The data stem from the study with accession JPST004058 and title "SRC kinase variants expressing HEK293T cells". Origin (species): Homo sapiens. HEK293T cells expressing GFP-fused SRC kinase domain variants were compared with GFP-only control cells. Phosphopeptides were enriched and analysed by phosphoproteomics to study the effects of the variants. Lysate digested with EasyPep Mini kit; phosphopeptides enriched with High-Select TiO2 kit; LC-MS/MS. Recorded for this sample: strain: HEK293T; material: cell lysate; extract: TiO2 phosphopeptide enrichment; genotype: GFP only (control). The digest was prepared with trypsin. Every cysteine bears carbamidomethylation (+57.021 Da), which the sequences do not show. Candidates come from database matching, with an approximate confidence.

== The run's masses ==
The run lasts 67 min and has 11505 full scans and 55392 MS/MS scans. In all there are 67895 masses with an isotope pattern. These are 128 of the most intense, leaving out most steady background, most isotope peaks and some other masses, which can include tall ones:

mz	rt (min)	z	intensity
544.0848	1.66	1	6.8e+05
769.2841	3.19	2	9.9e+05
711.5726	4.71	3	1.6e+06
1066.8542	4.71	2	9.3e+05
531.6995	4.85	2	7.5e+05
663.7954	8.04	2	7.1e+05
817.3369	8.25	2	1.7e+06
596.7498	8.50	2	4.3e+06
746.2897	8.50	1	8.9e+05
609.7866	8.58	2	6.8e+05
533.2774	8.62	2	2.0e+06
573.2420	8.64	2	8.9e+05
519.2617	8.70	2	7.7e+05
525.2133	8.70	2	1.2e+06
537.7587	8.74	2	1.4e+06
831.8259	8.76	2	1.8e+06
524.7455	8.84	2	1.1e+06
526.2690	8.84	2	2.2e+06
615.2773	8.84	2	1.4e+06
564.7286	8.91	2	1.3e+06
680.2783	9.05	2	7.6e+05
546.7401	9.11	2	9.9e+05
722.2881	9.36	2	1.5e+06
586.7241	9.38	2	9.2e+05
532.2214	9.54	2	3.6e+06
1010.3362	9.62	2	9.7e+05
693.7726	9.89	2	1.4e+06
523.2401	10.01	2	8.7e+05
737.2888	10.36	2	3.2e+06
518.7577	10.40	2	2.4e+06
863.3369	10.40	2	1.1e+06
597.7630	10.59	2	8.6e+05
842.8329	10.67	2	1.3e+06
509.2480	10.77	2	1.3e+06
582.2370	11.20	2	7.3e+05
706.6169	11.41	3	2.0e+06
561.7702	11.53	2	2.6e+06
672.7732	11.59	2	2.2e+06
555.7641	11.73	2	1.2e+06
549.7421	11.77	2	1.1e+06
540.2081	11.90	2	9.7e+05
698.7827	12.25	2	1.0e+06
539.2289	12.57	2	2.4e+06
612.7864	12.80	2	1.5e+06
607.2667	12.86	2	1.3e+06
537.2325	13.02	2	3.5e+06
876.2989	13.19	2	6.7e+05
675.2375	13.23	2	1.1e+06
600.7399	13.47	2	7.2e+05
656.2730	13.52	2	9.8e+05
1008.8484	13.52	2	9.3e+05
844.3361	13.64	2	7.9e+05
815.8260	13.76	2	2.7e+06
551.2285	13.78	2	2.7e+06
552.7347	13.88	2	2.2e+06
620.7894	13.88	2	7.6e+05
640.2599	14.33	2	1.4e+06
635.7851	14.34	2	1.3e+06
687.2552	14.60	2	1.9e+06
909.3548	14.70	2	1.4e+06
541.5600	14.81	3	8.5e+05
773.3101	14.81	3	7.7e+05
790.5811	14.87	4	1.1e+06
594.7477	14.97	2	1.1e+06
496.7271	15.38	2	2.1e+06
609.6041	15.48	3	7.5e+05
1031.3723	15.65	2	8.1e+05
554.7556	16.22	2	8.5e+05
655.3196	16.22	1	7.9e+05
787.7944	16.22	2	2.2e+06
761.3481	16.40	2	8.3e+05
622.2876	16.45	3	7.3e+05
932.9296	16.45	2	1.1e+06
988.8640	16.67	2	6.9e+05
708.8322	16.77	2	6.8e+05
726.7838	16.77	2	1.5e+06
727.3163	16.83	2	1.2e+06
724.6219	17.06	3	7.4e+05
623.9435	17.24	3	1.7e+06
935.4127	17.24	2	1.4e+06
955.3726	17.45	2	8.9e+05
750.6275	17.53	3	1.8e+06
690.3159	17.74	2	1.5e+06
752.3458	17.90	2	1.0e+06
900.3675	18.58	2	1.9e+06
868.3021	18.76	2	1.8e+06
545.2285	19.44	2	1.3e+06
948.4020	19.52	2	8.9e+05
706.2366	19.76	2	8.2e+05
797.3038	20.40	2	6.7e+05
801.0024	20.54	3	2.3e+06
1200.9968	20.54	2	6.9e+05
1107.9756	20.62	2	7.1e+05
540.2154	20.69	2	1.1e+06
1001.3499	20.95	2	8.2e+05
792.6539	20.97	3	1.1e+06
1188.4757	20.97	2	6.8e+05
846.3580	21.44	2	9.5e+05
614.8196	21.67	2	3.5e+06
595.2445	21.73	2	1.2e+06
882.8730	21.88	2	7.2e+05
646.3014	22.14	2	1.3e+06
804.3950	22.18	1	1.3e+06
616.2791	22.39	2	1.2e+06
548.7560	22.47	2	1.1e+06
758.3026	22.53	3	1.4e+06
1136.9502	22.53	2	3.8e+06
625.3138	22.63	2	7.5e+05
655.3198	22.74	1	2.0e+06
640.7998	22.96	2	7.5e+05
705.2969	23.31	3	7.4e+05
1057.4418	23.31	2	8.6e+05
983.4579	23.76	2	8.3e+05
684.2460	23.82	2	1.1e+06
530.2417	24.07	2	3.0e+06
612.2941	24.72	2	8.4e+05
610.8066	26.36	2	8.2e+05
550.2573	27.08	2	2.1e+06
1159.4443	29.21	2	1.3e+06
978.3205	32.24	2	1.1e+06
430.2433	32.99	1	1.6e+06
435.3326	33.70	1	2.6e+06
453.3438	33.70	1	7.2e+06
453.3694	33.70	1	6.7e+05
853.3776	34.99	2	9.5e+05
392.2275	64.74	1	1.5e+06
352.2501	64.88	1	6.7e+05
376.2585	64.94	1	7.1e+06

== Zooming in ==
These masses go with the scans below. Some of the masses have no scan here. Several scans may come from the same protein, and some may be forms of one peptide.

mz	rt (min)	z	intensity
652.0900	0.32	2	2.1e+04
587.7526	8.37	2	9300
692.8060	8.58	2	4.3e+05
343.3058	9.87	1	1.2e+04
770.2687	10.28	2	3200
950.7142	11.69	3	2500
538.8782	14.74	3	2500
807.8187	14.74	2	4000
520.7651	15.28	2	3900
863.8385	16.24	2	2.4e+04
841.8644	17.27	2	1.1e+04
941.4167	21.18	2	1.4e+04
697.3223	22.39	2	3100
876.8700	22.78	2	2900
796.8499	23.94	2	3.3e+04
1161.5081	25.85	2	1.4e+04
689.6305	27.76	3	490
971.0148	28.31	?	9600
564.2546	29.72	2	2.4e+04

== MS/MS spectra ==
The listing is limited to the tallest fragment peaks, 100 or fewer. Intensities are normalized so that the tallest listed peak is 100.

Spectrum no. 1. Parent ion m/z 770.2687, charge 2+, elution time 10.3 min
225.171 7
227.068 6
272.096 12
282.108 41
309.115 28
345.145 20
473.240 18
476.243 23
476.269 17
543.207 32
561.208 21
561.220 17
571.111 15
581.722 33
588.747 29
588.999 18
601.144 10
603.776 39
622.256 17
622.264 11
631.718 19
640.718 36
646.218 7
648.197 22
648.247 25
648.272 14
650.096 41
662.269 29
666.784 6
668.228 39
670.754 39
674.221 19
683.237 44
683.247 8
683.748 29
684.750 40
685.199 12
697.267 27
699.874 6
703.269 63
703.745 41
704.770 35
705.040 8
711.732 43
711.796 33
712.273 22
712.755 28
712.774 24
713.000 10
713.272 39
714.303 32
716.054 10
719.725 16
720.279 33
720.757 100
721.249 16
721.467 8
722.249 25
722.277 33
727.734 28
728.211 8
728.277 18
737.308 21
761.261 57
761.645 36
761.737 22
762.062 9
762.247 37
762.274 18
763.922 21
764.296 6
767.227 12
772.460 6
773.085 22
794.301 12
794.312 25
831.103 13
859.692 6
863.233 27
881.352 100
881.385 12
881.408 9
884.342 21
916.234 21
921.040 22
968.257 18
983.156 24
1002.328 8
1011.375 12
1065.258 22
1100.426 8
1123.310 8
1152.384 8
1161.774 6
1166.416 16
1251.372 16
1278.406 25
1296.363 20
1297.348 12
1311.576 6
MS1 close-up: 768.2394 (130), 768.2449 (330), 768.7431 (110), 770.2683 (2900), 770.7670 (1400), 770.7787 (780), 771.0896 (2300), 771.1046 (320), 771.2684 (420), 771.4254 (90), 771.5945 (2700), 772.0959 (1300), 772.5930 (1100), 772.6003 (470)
Peak identities:
y5 622.264
y7 +GD 794.312
y8 +S 881.352
y12++ 683.237
b4-H3PO4 345.145
b6-H3PO4 561.220
b7-H3PO4 648.247
b7-H2O 728.211
parent-H2O++ 761.261
Top candidate: SSST[Phospho]SESGDSDNMR
Conf.: about even, 40%
Other possibilities: SSSTS[Phospho]ESGDSDNMR, less likely, 25%; SSS[Phospho]TSESGDSDNMR, less likely, 10%; S[Phospho]SSTSESGDSDNMR, less likely, 5%
These differ only in where the modification sits.

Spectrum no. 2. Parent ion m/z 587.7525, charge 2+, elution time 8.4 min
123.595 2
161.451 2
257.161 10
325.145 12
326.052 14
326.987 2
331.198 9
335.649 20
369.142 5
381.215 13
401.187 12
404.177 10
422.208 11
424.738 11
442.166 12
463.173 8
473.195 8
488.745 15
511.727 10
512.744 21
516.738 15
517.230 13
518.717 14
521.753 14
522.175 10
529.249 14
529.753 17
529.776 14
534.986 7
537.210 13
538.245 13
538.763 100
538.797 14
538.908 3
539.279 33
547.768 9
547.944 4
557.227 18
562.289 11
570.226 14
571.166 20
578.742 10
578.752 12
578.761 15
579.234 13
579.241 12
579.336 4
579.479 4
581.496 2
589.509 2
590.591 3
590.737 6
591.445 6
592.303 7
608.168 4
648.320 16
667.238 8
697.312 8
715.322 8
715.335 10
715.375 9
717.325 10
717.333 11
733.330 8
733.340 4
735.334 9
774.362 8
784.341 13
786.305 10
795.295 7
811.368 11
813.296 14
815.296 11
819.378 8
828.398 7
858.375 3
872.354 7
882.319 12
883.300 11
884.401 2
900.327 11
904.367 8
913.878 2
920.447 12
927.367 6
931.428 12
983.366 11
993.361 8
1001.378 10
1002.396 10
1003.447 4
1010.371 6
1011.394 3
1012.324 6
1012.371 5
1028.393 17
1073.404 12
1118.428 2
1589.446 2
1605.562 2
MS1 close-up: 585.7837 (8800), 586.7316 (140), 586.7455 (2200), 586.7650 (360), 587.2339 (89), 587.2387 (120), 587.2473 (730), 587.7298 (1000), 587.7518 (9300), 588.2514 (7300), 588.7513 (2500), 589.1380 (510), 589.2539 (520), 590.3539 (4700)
Peak identities:
y7 858.375
b3 +CRS 404.177
b4 +S[Phospho] 571.166
b6 +LE 813.296
b7 +S 900.327
b8 +Q 1028.393
y2-H2O 257.161
b4-H3PO4 473.195
b5-NH3 667.238
b6-H3PO4 715.322
b6-H2O 795.295
b7-H2O 882.319
b7-NH3 883.300
b8-H2O 1010.371
parent-H3PO4++ 538.763
parent-H2O++ 578.742
parent-NH3++ 579.234
Top candidate: CRSS[Phospho]LESQK
Conf.: more likely than not, 80%
Other possibilities: CRSSLES[Phospho]QK, less likely, 5%; CRS[Phospho]SLESQK, less likely, 5%
These differ only in where the modification sits.

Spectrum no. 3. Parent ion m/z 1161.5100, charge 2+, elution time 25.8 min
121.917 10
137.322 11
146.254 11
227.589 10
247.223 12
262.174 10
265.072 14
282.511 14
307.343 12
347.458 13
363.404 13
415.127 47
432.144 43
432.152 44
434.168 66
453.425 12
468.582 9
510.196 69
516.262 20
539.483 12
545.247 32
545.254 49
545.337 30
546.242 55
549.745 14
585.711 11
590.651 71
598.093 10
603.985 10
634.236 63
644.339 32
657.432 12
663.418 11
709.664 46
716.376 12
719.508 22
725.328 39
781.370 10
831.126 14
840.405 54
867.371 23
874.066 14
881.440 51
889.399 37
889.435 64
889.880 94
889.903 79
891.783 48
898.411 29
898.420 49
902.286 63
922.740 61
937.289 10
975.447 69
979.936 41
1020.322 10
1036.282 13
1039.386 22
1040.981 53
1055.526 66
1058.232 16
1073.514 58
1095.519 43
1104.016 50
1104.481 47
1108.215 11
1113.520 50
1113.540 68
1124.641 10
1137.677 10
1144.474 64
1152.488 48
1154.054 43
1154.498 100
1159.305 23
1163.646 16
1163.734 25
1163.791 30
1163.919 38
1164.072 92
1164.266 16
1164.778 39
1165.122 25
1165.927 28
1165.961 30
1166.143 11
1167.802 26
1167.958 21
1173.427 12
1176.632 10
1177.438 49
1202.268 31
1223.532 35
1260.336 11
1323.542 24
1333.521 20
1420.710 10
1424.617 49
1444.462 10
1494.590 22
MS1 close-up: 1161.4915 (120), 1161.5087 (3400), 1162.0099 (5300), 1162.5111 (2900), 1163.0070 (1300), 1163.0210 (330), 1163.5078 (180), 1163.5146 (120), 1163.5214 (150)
Peak identities:
y6 644.339
y10 1055.526
y12 +TS[Phospho] 1323.542
y13 +T 1424.617
y16++ +PQQ 889.399
y20++ 1104.481
b4 432.152
b5 +I 545.247
b8 +PQQ 898.411
y16-H3PO4++ 840.405
b4-NH3 415.127
parent-H2O++ 1152.488
y16++ M+1 889.903
Top candidate: NEMGIPQQTTS[Phospho]PENAGPQNTK
Conf.: more likely than not, 80%
Other possibilities: NEMGIPQQTT[Phospho]SPENAGPQNTK, less likely, 5%
These differ only in where the modification sits.

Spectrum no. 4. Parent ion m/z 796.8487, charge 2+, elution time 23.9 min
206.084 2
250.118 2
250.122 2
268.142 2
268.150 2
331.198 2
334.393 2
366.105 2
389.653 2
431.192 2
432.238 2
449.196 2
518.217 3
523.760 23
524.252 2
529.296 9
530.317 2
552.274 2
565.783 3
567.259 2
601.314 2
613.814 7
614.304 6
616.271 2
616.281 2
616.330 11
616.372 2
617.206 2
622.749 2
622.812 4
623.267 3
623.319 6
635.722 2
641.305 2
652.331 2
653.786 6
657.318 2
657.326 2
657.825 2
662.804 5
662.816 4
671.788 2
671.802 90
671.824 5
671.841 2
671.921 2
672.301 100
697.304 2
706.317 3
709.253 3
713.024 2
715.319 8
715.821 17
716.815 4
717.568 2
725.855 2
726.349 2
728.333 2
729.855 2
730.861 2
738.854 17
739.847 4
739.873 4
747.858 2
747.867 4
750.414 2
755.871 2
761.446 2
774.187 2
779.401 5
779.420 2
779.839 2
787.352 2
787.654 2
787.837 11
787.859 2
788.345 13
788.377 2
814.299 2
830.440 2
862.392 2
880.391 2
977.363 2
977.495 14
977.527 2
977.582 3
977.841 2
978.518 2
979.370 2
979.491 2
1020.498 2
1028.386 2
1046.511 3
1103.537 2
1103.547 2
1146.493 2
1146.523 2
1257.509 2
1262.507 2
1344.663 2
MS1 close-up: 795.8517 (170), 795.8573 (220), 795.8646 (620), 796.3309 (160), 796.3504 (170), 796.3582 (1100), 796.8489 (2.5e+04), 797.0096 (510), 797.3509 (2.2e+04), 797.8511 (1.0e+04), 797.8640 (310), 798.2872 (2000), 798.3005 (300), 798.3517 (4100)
Peak identities:
y3 +SPK 331.198
y4 +T 432.238
y5 +P 529.296
y6 +S 616.330
y7 +Y 779.401
y9 +PT 977.495
y11++ +TS[Phospho] 623.267
y12++ +P 671.802
y13++ +S 715.319
b4 449.196
b7 +S[Phospho]PT 814.299
b8 +Y 977.363
b11 +SPT 1262.507
y10-H3PO4 1046.511
y10-H3PO4++ 523.760
y12-H3PO4++ 622.812
y12-H2O++ 662.804
y13-H2O++ 706.317
b4-H2O 431.192
b5-H3PO4 518.217
parent-H3PO4++ 747.858
parent-H2O++ 787.837
parent-NH3++ 788.345
int(PTS[Phospho]) 366.105
Top candidate: YSPTS[Phospho]PTYSPTSPK
Conf.: almost certain, 99%

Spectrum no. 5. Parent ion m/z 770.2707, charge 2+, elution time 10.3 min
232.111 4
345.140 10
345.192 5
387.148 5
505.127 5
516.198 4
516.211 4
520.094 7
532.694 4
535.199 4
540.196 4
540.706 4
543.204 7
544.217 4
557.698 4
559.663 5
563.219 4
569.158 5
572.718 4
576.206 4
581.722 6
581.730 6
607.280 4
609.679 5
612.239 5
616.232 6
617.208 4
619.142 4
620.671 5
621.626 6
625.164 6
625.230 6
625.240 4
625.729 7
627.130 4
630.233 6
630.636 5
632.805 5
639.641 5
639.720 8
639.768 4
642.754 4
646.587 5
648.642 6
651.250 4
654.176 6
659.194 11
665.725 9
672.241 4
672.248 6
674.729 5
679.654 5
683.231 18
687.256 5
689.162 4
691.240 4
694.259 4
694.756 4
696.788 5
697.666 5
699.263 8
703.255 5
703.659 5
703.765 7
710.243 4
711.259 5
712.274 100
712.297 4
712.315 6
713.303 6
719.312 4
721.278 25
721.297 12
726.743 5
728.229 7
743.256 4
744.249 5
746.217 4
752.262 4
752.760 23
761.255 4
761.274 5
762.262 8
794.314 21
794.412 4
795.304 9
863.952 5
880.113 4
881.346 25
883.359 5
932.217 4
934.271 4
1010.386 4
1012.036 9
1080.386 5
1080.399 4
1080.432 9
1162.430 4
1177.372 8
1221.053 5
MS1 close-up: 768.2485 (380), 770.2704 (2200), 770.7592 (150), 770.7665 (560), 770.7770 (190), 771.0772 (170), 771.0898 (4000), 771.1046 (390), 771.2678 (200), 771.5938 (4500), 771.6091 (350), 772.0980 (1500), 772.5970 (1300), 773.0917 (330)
Peak identities:
y7 794.314
y8 +S 881.346
y9 +E 1010.386
y10 +S[Phospho] 1177.372
y11++ +T 639.720
y12++ +S 683.231
y13++ +S 726.743
b6 659.194
b7 +S 746.217
y10-H3PO4++ 540.196
y12-NH3++ 674.729
b4-H2O 345.140
parent-H3PO4++ 721.278
parent-H2O++ 761.255
Top candidate: SSSTS[Phospho]ESGDSDNMR
Conf.: about even, 55%
Other possibilities: SSST[Phospho]SESGDSDNMR, less likely, 35%
These differ only in where the modification sits.

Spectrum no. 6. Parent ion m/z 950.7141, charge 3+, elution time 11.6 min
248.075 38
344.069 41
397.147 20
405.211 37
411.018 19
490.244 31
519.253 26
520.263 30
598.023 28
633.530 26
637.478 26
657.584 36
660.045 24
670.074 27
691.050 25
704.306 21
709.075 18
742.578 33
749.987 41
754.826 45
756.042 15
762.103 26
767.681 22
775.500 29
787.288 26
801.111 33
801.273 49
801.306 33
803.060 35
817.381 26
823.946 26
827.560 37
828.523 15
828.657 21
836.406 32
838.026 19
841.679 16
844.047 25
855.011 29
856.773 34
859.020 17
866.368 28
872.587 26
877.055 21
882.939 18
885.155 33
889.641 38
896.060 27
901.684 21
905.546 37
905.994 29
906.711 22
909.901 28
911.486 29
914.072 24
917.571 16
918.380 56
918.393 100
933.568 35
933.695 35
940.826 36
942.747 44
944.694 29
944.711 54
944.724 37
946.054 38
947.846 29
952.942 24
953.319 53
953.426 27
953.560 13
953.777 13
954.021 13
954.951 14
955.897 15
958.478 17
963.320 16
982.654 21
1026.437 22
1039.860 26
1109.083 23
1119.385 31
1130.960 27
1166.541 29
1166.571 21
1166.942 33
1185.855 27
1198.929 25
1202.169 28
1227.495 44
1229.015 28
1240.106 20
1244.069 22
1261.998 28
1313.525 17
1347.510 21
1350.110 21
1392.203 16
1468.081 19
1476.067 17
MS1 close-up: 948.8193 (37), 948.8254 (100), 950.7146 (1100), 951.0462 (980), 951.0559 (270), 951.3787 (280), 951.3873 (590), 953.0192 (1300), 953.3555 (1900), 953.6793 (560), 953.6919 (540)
Peak identities:
y3 +TER 405.211
y4 +N 519.253
y10 1119.385
y24++ 1227.495
b3 +TKS[Phospho] 397.147
b17++ 866.368
b18++ +S 909.901
y25-H3PO4++ 1261.998
b17-H3PO4++ 817.381
parent-H2O+++ 944.711
Top candidate: TKS[Phospho]PPASSAASADQHSQSGS[Phospho]SSDNTER
Conf.: less likely, 10%
Other possibilities: TKS[Phospho]PPASSAASADQHSQSGSS[Phospho]SDNTER, less likely, 5%; TKS[Phospho]PPASSAASADQHSQSGSSS[Phospho]DNTER, less likely, 5%; T[Phospho]KSPPASSAASADQHSQSGSSS[Phospho]DNTER, less likely, 5%
These differ only in where the modification sits.

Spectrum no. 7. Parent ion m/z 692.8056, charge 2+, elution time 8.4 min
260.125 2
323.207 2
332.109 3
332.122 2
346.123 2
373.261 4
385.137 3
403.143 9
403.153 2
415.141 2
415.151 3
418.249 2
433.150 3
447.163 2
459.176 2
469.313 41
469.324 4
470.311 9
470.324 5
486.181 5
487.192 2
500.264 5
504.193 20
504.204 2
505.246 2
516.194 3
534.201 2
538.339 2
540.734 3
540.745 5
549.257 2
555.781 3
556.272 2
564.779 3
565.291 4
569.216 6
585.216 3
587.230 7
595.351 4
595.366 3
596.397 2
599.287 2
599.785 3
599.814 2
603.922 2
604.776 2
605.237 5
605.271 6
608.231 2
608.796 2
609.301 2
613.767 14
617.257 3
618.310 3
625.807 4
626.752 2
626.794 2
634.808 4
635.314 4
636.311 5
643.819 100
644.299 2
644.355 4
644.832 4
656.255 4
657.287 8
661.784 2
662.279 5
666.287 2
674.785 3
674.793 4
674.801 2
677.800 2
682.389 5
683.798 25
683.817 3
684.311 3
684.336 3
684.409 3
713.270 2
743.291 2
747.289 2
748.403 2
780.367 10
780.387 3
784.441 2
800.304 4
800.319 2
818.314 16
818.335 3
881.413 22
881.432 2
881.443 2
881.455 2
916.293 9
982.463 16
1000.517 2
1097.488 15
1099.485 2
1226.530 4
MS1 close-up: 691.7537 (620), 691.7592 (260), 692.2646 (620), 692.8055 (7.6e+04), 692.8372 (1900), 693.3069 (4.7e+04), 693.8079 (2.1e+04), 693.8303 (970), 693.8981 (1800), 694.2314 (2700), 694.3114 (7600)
Peak identities:
y4 469.313
y5 +S[Phospho] 636.311
y7 +SG 780.367
y8 +T 881.413
y9 +T 982.463
y10 +D 1097.488
y11 +E 1226.530
y11++ 613.767
y12++ +S 657.287
b4 403.143
b5 +T 504.193
b6 +T 605.237
b9 +SGS[Phospho] 916.293
y5-H3PO4 538.339
y5-H2O 618.310
y6-H3PO4 595.351
y7-H3PO4 682.389
y10-H3PO4++ 500.264
y10-NH3++ 540.734
y11-H3PO4++ 564.779
b4-H2O 385.137
b5-H2O 486.181
b6-H2O 587.230
b9-H3PO4 818.314
a3 260.125
parent-H3PO4++ 643.819
parent-H2O++ 683.798
int(PPK) 323.207
int(SED) 332.109
int(EDT) 346.123
Top candidate: ASEDTTSGS[Phospho]PPKK
Conf.: almost certain, 99%

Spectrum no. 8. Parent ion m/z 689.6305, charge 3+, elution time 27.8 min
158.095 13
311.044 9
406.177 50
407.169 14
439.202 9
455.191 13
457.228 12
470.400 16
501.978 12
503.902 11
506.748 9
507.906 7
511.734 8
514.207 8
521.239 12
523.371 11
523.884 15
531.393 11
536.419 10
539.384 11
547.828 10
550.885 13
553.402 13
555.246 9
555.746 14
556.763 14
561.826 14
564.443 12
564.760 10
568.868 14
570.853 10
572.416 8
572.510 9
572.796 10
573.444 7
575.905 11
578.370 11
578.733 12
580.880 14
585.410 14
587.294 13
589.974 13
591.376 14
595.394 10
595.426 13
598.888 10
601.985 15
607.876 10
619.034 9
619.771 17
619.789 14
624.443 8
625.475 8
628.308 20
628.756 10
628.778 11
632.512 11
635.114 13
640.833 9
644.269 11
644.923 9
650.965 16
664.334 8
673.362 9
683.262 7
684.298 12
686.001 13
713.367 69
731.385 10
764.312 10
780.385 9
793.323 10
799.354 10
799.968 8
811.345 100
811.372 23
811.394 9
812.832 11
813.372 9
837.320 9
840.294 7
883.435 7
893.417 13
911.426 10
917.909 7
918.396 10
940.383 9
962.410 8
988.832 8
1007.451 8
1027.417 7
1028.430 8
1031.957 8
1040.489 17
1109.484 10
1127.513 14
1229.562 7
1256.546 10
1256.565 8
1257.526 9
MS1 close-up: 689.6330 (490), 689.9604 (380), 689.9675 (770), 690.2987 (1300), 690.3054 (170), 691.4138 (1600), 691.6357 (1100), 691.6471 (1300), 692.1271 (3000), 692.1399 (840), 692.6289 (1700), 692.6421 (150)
Peak identities:
y7 811.345
y7++ 406.177
y8 +E 940.383
y9 +S 1027.417
y9++ 514.207
y10++ +E 578.733
y16++ 917.909
b8 911.426
b9 +E 1040.489
b10 +S 1127.513
b11 +E 1256.546
b11++ 628.778
y7-H3PO4 713.367
y7-H2O 793.323
b8-H2O 893.417
b9-H2O++ 511.734
b10-H2O 1109.484
b10-H2O++ 555.246
b11-H2O++ 619.771
a8 883.435
Top candidate: TMIVHDDVESEPAMTPS[Phospho]K
Conf.: about even, 50%
Other possibilities: TMIVHDDVESEPAMT[Phospho]PSK, about even, 40%
These differ only in where the modification sits.

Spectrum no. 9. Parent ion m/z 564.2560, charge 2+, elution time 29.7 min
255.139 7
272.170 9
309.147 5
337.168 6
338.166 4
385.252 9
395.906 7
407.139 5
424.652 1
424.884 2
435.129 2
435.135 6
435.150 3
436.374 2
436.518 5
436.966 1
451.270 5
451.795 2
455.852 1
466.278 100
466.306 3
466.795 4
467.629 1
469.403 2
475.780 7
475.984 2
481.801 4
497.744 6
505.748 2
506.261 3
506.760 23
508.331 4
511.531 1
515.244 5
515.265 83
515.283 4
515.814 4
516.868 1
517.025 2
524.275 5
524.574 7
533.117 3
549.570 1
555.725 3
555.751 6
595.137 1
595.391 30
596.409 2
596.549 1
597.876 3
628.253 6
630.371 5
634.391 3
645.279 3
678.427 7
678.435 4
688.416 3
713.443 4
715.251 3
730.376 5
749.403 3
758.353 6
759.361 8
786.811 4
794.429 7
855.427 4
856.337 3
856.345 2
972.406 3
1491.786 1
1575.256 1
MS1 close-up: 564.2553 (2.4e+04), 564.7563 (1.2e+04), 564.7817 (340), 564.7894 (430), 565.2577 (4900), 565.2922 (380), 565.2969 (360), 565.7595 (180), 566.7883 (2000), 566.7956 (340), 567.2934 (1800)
Peak identities:
y2 +PR 272.170
y3 +L 385.252
b6 856.337
b5-H3PO4 645.279
b6-H3PO4 758.353
b7-H3PO4 855.427
parent-H3PO4++ 515.265
parent-NH3++ 555.751
Top candidate: YFS[Phospho]QHLPR
Conf.: more likely than not, 70%

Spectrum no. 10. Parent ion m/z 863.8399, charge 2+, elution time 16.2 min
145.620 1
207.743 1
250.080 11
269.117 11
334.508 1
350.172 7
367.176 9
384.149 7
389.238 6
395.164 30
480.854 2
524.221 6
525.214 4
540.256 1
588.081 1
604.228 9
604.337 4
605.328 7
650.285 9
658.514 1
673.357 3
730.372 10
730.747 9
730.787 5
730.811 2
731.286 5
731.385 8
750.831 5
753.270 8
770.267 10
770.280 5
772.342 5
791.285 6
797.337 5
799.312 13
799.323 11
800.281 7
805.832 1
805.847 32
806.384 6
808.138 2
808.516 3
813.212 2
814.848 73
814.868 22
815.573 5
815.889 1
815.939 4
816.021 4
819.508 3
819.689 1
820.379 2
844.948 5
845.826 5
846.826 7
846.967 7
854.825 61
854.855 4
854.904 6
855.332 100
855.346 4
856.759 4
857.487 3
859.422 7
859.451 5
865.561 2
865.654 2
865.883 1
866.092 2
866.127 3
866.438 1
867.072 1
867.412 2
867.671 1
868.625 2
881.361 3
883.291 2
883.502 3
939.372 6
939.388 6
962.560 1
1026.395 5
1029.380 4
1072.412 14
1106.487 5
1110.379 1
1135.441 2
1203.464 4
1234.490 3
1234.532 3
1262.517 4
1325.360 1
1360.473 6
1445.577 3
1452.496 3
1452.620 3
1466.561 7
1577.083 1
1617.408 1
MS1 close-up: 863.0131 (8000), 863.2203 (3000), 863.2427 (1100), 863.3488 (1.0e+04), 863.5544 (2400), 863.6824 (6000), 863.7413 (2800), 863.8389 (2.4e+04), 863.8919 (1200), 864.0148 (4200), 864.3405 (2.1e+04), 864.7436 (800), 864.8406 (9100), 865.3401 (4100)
Peak identities:
y3 +LEK 389.238
y5 +QS 604.337
y9 1072.412
y10 +M 1203.464
y12++ +QE 730.787
y13++ +H 799.312
b3 +EHQ 395.164
b6 +EMD 770.280
y6-H3PO4 673.357
y7-H3PO4 730.372
y8-H3PO4 859.422
y8-H2O 939.388
y11-H3PO4 1234.532
a3 367.176
parent-H3PO4++ 814.848
parent-H2O++ 854.825
parent-NH3++ 855.332
y12++ M+1 731.286
Top candidate: EHQEMDEGS[Phospho]QSLEK
Conf.: more likely than not, 65%
Other possibilities: EHQEMDEGSQS[Phospho]LEK, less likely, 30%
These differ only in where the modification sits.

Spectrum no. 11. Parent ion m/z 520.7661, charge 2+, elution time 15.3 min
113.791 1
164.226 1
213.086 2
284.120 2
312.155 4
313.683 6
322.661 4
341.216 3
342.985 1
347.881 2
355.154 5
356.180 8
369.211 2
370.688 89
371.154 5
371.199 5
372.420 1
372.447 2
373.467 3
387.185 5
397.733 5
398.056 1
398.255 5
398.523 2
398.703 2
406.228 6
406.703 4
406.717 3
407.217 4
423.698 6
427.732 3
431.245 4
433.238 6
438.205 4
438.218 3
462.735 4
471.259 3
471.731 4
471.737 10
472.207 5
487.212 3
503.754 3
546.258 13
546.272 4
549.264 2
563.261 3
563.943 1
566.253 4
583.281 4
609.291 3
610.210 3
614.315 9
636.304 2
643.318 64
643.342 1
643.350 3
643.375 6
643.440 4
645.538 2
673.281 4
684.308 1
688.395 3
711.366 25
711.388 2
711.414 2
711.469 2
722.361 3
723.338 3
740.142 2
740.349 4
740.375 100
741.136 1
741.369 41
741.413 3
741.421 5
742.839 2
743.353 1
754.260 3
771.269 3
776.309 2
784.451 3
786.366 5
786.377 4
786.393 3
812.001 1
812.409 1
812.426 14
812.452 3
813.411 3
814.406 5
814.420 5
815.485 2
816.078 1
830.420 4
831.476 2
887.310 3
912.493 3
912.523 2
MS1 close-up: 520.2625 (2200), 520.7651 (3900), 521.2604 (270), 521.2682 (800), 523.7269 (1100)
Peak identities: -
Top candidate: no peptide assigned

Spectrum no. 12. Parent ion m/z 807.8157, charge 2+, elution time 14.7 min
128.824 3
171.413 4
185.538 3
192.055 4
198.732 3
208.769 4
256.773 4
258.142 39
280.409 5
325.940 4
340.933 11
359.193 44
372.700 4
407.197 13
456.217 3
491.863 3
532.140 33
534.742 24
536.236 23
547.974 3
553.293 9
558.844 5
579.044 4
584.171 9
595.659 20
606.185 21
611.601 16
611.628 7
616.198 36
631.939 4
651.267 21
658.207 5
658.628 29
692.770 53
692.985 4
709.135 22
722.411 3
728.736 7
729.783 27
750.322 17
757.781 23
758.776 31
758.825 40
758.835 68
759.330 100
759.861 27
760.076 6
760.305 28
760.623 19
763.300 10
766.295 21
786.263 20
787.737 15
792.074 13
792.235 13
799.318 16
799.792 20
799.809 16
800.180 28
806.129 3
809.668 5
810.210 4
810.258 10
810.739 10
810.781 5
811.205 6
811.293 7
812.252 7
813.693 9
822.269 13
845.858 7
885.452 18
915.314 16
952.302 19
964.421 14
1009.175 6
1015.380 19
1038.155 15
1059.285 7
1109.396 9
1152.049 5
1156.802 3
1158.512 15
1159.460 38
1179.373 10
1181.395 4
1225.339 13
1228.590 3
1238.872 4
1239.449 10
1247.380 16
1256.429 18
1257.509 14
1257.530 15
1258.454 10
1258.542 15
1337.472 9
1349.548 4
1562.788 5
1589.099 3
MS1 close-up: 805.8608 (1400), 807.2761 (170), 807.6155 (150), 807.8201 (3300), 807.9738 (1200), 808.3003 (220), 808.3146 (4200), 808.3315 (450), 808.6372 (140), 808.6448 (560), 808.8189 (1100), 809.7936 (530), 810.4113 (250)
Peak identities:
y3 +EMK 407.197
y4 +E 536.236
y5 +D 651.267
y6 +D 766.295
y10 1256.429
y11++ +K 692.770
b3 +TEK 359.193
b5 +PP 553.293
b11 1337.472
parent-H3PO4++ 758.825
parent-NH3++ 799.318
Top candidate: TEKPPES[Phospho]DDEEMK
Conf.: almost certain, 99%

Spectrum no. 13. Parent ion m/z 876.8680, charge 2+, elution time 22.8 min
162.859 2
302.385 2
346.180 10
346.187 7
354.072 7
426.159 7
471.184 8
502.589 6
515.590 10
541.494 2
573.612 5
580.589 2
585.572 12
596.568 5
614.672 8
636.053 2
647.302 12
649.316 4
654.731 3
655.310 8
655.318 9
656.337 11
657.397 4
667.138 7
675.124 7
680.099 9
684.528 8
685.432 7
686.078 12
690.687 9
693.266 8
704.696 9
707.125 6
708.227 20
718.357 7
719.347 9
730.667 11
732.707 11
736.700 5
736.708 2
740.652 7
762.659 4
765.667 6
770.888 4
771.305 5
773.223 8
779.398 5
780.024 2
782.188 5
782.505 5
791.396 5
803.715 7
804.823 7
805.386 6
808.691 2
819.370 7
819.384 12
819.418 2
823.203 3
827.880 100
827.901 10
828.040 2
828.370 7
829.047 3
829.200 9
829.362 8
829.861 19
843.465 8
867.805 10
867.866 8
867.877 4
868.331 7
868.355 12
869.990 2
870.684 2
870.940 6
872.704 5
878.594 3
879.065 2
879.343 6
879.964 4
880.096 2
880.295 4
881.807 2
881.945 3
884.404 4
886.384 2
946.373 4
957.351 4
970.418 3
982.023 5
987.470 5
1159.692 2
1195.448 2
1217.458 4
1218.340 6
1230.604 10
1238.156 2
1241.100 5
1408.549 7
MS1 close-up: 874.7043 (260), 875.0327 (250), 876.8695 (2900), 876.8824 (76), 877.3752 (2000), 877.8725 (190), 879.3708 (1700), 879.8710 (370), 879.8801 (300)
Peak identities:
y3 +GNR 346.180
y6 +SVD 647.302
y7 +A 718.357
y13-H3PO4 1230.604
parent-H3PO4++ 827.880
parent-H2O++ 867.866
parent-NH3++ 868.355
Top candidate: S[Phospho]RTASLTS[Phospho]AASVDGNR
Conf.: about even, 45%
Other possibilities: S[Phospho]RTASLT[Phospho]SAASVDGNR, less likely, 20%; S[Phospho]RTAS[Phospho]LTSAASVDGNR, less likely, 20%
These differ only in where the modification sits.

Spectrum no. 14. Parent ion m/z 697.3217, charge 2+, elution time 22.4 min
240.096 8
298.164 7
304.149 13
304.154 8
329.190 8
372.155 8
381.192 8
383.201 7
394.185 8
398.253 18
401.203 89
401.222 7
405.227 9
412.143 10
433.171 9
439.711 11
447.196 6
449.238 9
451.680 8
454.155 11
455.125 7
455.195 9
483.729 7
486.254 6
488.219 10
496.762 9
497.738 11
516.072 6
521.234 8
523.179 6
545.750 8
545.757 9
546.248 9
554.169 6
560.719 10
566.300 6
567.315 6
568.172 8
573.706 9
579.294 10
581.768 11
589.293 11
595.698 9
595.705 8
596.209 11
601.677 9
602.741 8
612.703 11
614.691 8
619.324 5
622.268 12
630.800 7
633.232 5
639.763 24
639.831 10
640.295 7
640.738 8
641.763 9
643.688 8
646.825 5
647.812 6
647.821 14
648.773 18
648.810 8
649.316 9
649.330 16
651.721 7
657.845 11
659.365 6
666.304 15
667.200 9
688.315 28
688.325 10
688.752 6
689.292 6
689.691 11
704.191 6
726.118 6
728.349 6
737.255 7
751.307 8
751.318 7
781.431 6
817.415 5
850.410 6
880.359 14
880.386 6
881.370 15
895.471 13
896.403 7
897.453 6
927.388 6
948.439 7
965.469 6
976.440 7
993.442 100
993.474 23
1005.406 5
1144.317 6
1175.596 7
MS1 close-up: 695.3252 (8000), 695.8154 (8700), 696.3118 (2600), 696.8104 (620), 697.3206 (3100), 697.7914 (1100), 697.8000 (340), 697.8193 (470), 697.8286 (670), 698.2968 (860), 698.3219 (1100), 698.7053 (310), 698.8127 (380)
Peak identities:
y3 +PTS 304.149
y4 +P 401.203
b3 +LRQ 398.253
b5 +S[Phospho]G 622.268
b6 +E 751.318
b7 +E 880.359
b8 +L 993.442
b9++ +P 545.750
b8-H3PO4 895.471
b8-H2O++ 488.219
b9-H3PO4++ 496.762
parent-H2O++ 688.315
b9++ M+1 546.248
Top candidate: LRQS[Phospho]GEELPPTS
Conf.: almost certain, 99%

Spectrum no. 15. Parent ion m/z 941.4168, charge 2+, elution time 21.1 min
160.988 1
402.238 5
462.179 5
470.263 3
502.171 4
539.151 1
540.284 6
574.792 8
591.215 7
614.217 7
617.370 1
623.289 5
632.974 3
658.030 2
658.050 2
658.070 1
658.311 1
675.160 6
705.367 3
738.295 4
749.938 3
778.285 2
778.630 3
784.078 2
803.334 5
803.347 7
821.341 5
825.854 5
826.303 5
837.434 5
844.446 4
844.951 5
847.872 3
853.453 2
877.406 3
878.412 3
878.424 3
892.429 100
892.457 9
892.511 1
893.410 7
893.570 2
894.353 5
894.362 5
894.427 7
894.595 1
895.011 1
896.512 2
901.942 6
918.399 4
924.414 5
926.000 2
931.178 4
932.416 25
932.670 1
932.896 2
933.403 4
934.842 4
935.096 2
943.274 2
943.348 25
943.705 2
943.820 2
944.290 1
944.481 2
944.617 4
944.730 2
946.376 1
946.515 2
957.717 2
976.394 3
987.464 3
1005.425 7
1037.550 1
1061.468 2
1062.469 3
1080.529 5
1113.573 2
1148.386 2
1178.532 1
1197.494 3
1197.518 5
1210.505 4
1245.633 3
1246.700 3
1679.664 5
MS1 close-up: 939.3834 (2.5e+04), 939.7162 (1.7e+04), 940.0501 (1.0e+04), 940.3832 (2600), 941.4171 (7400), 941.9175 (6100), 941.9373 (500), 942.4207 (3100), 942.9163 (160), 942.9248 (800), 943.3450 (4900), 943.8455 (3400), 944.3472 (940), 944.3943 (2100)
Peak identities:
y7 877.406
y9 +PS 1061.468
y11++ +PS 623.289
b5 470.263
b8 +S[Phospho]PS 821.341
b9 +P 918.399
b10 +S 1005.425
b13++ +PGR 658.311
b8-H2O 803.334
parent-H3PO4++ 892.429
parent-H2O++ 932.416
parent-NH3++ 932.896
y7 M+1 878.412
parent-NH3++ M+1 933.403
Top candidate: STPLAS[Phospho]PSPSPGRS[Phospho]PQR
Conf.: more likely than not, 70%
Other possibilities: S[Phospho]TPLASPSPSPGRS[Phospho]PQR, less likely, 10%
These differ only in where the modification sits.

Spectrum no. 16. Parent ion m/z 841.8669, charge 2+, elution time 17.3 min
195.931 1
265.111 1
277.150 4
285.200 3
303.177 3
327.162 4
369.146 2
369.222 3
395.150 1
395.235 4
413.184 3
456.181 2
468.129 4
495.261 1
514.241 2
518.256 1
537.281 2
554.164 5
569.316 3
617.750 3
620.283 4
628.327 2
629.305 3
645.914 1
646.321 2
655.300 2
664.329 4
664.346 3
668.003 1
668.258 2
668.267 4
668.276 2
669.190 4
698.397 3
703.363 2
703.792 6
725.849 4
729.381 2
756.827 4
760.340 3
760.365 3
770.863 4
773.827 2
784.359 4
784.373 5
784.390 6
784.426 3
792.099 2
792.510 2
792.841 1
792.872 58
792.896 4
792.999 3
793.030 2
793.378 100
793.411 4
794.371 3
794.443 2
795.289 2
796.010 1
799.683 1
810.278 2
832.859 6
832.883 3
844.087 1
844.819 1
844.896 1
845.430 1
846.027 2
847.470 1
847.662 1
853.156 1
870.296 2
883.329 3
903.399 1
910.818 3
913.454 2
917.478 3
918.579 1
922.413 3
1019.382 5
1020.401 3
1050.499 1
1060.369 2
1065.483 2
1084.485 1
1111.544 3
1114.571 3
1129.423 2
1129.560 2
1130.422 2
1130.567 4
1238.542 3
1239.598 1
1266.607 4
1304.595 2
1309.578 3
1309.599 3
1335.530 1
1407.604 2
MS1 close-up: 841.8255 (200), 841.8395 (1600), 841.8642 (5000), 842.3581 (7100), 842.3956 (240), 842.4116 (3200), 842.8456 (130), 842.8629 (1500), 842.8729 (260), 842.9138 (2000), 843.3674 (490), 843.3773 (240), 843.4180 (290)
Peak identities:
y5 554.164
y6 +D 669.190
y9 +PRP 1019.382
y11++ +SQ 617.750
y12 +T 1335.530
y12++ 668.267
y13++ +A 703.792
y14++ +L 760.340
b2 +YL 277.150
b6 664.329
b8 +PR 917.478
b10 +PD 1129.560
y4-H3PO4 369.146
y5-H3PO4 456.181
y10-H2O 1129.423
y10-NH3 1130.422
b5-H2O 518.256
b6-H2O 646.321
b10-H2O 1111.544
parent-H3PO4++ 792.872
parent-H2O++ 832.859
Top candidate: YLATSQPRPDSSGS[Phospho]H
Conf.: about even, 50%
Other possibilities: YLATSQPRPDSS[Phospho]GSH, less likely, 25%; YLATSQPRPDS[Phospho]SGSH, less likely, 20%
These differ only in where the modification sits.

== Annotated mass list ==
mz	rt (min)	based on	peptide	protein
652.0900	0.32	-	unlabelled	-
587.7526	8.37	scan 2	CRSS[Phospho]LESQK (site uncertain)	LCOR
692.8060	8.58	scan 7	ASEDTTSGS[Phospho]PPKK	API5
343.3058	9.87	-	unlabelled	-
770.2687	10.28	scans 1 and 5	SSSTS[Phospho]ESGDSDNMR (site uncertain)	ANKRD17
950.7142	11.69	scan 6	TKS[Phospho]PPASSAASADQHSQSGS[Phospho]SSDNTER (only a guess)	YAF2, if the peptide is right
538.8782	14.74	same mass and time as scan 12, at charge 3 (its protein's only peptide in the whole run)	TEKPPES[Phospho]DDEEMK	FOXN3 (rests on one peptide)
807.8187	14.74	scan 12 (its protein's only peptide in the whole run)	TEKPPES[Phospho]DDEEMK	FOXN3 (rests on one peptide)
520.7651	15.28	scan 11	unlabelled	-
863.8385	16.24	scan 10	EHQEMDEGS[Phospho]QSLEK (site uncertain)	AHCTF1
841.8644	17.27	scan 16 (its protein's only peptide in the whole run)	YLATSQPRPDSSGS[Phospho]H (site uncertain)	TTYH3 (rests on one peptide)
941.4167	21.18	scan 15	STPLAS[Phospho]PSPSPGRS[Phospho]PQR (uncertain)	AHCTF1, if the peptide is right
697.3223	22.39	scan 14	LRQS[Phospho]GEELPPTS	SPAG7
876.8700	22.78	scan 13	S[Phospho]RTASLTS[Phospho]AASVDGNR (only a guess)	NDRG2, if the peptide is right
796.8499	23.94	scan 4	YSPTS[Phospho]PTYSPTSPK	POLR2A
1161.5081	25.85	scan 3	NEMGIPQQTTS[Phospho]PENAGPQNTK (site uncertain)	DLGAP5
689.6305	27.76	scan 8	TMIVHDDVESEPAMTPS[Phospho]K (site uncertain)	MAP4K4
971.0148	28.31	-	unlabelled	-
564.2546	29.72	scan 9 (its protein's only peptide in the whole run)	YFS[Phospho]QHLPR (uncertain)	FBXL16, if the peptide is right (rests on one peptide)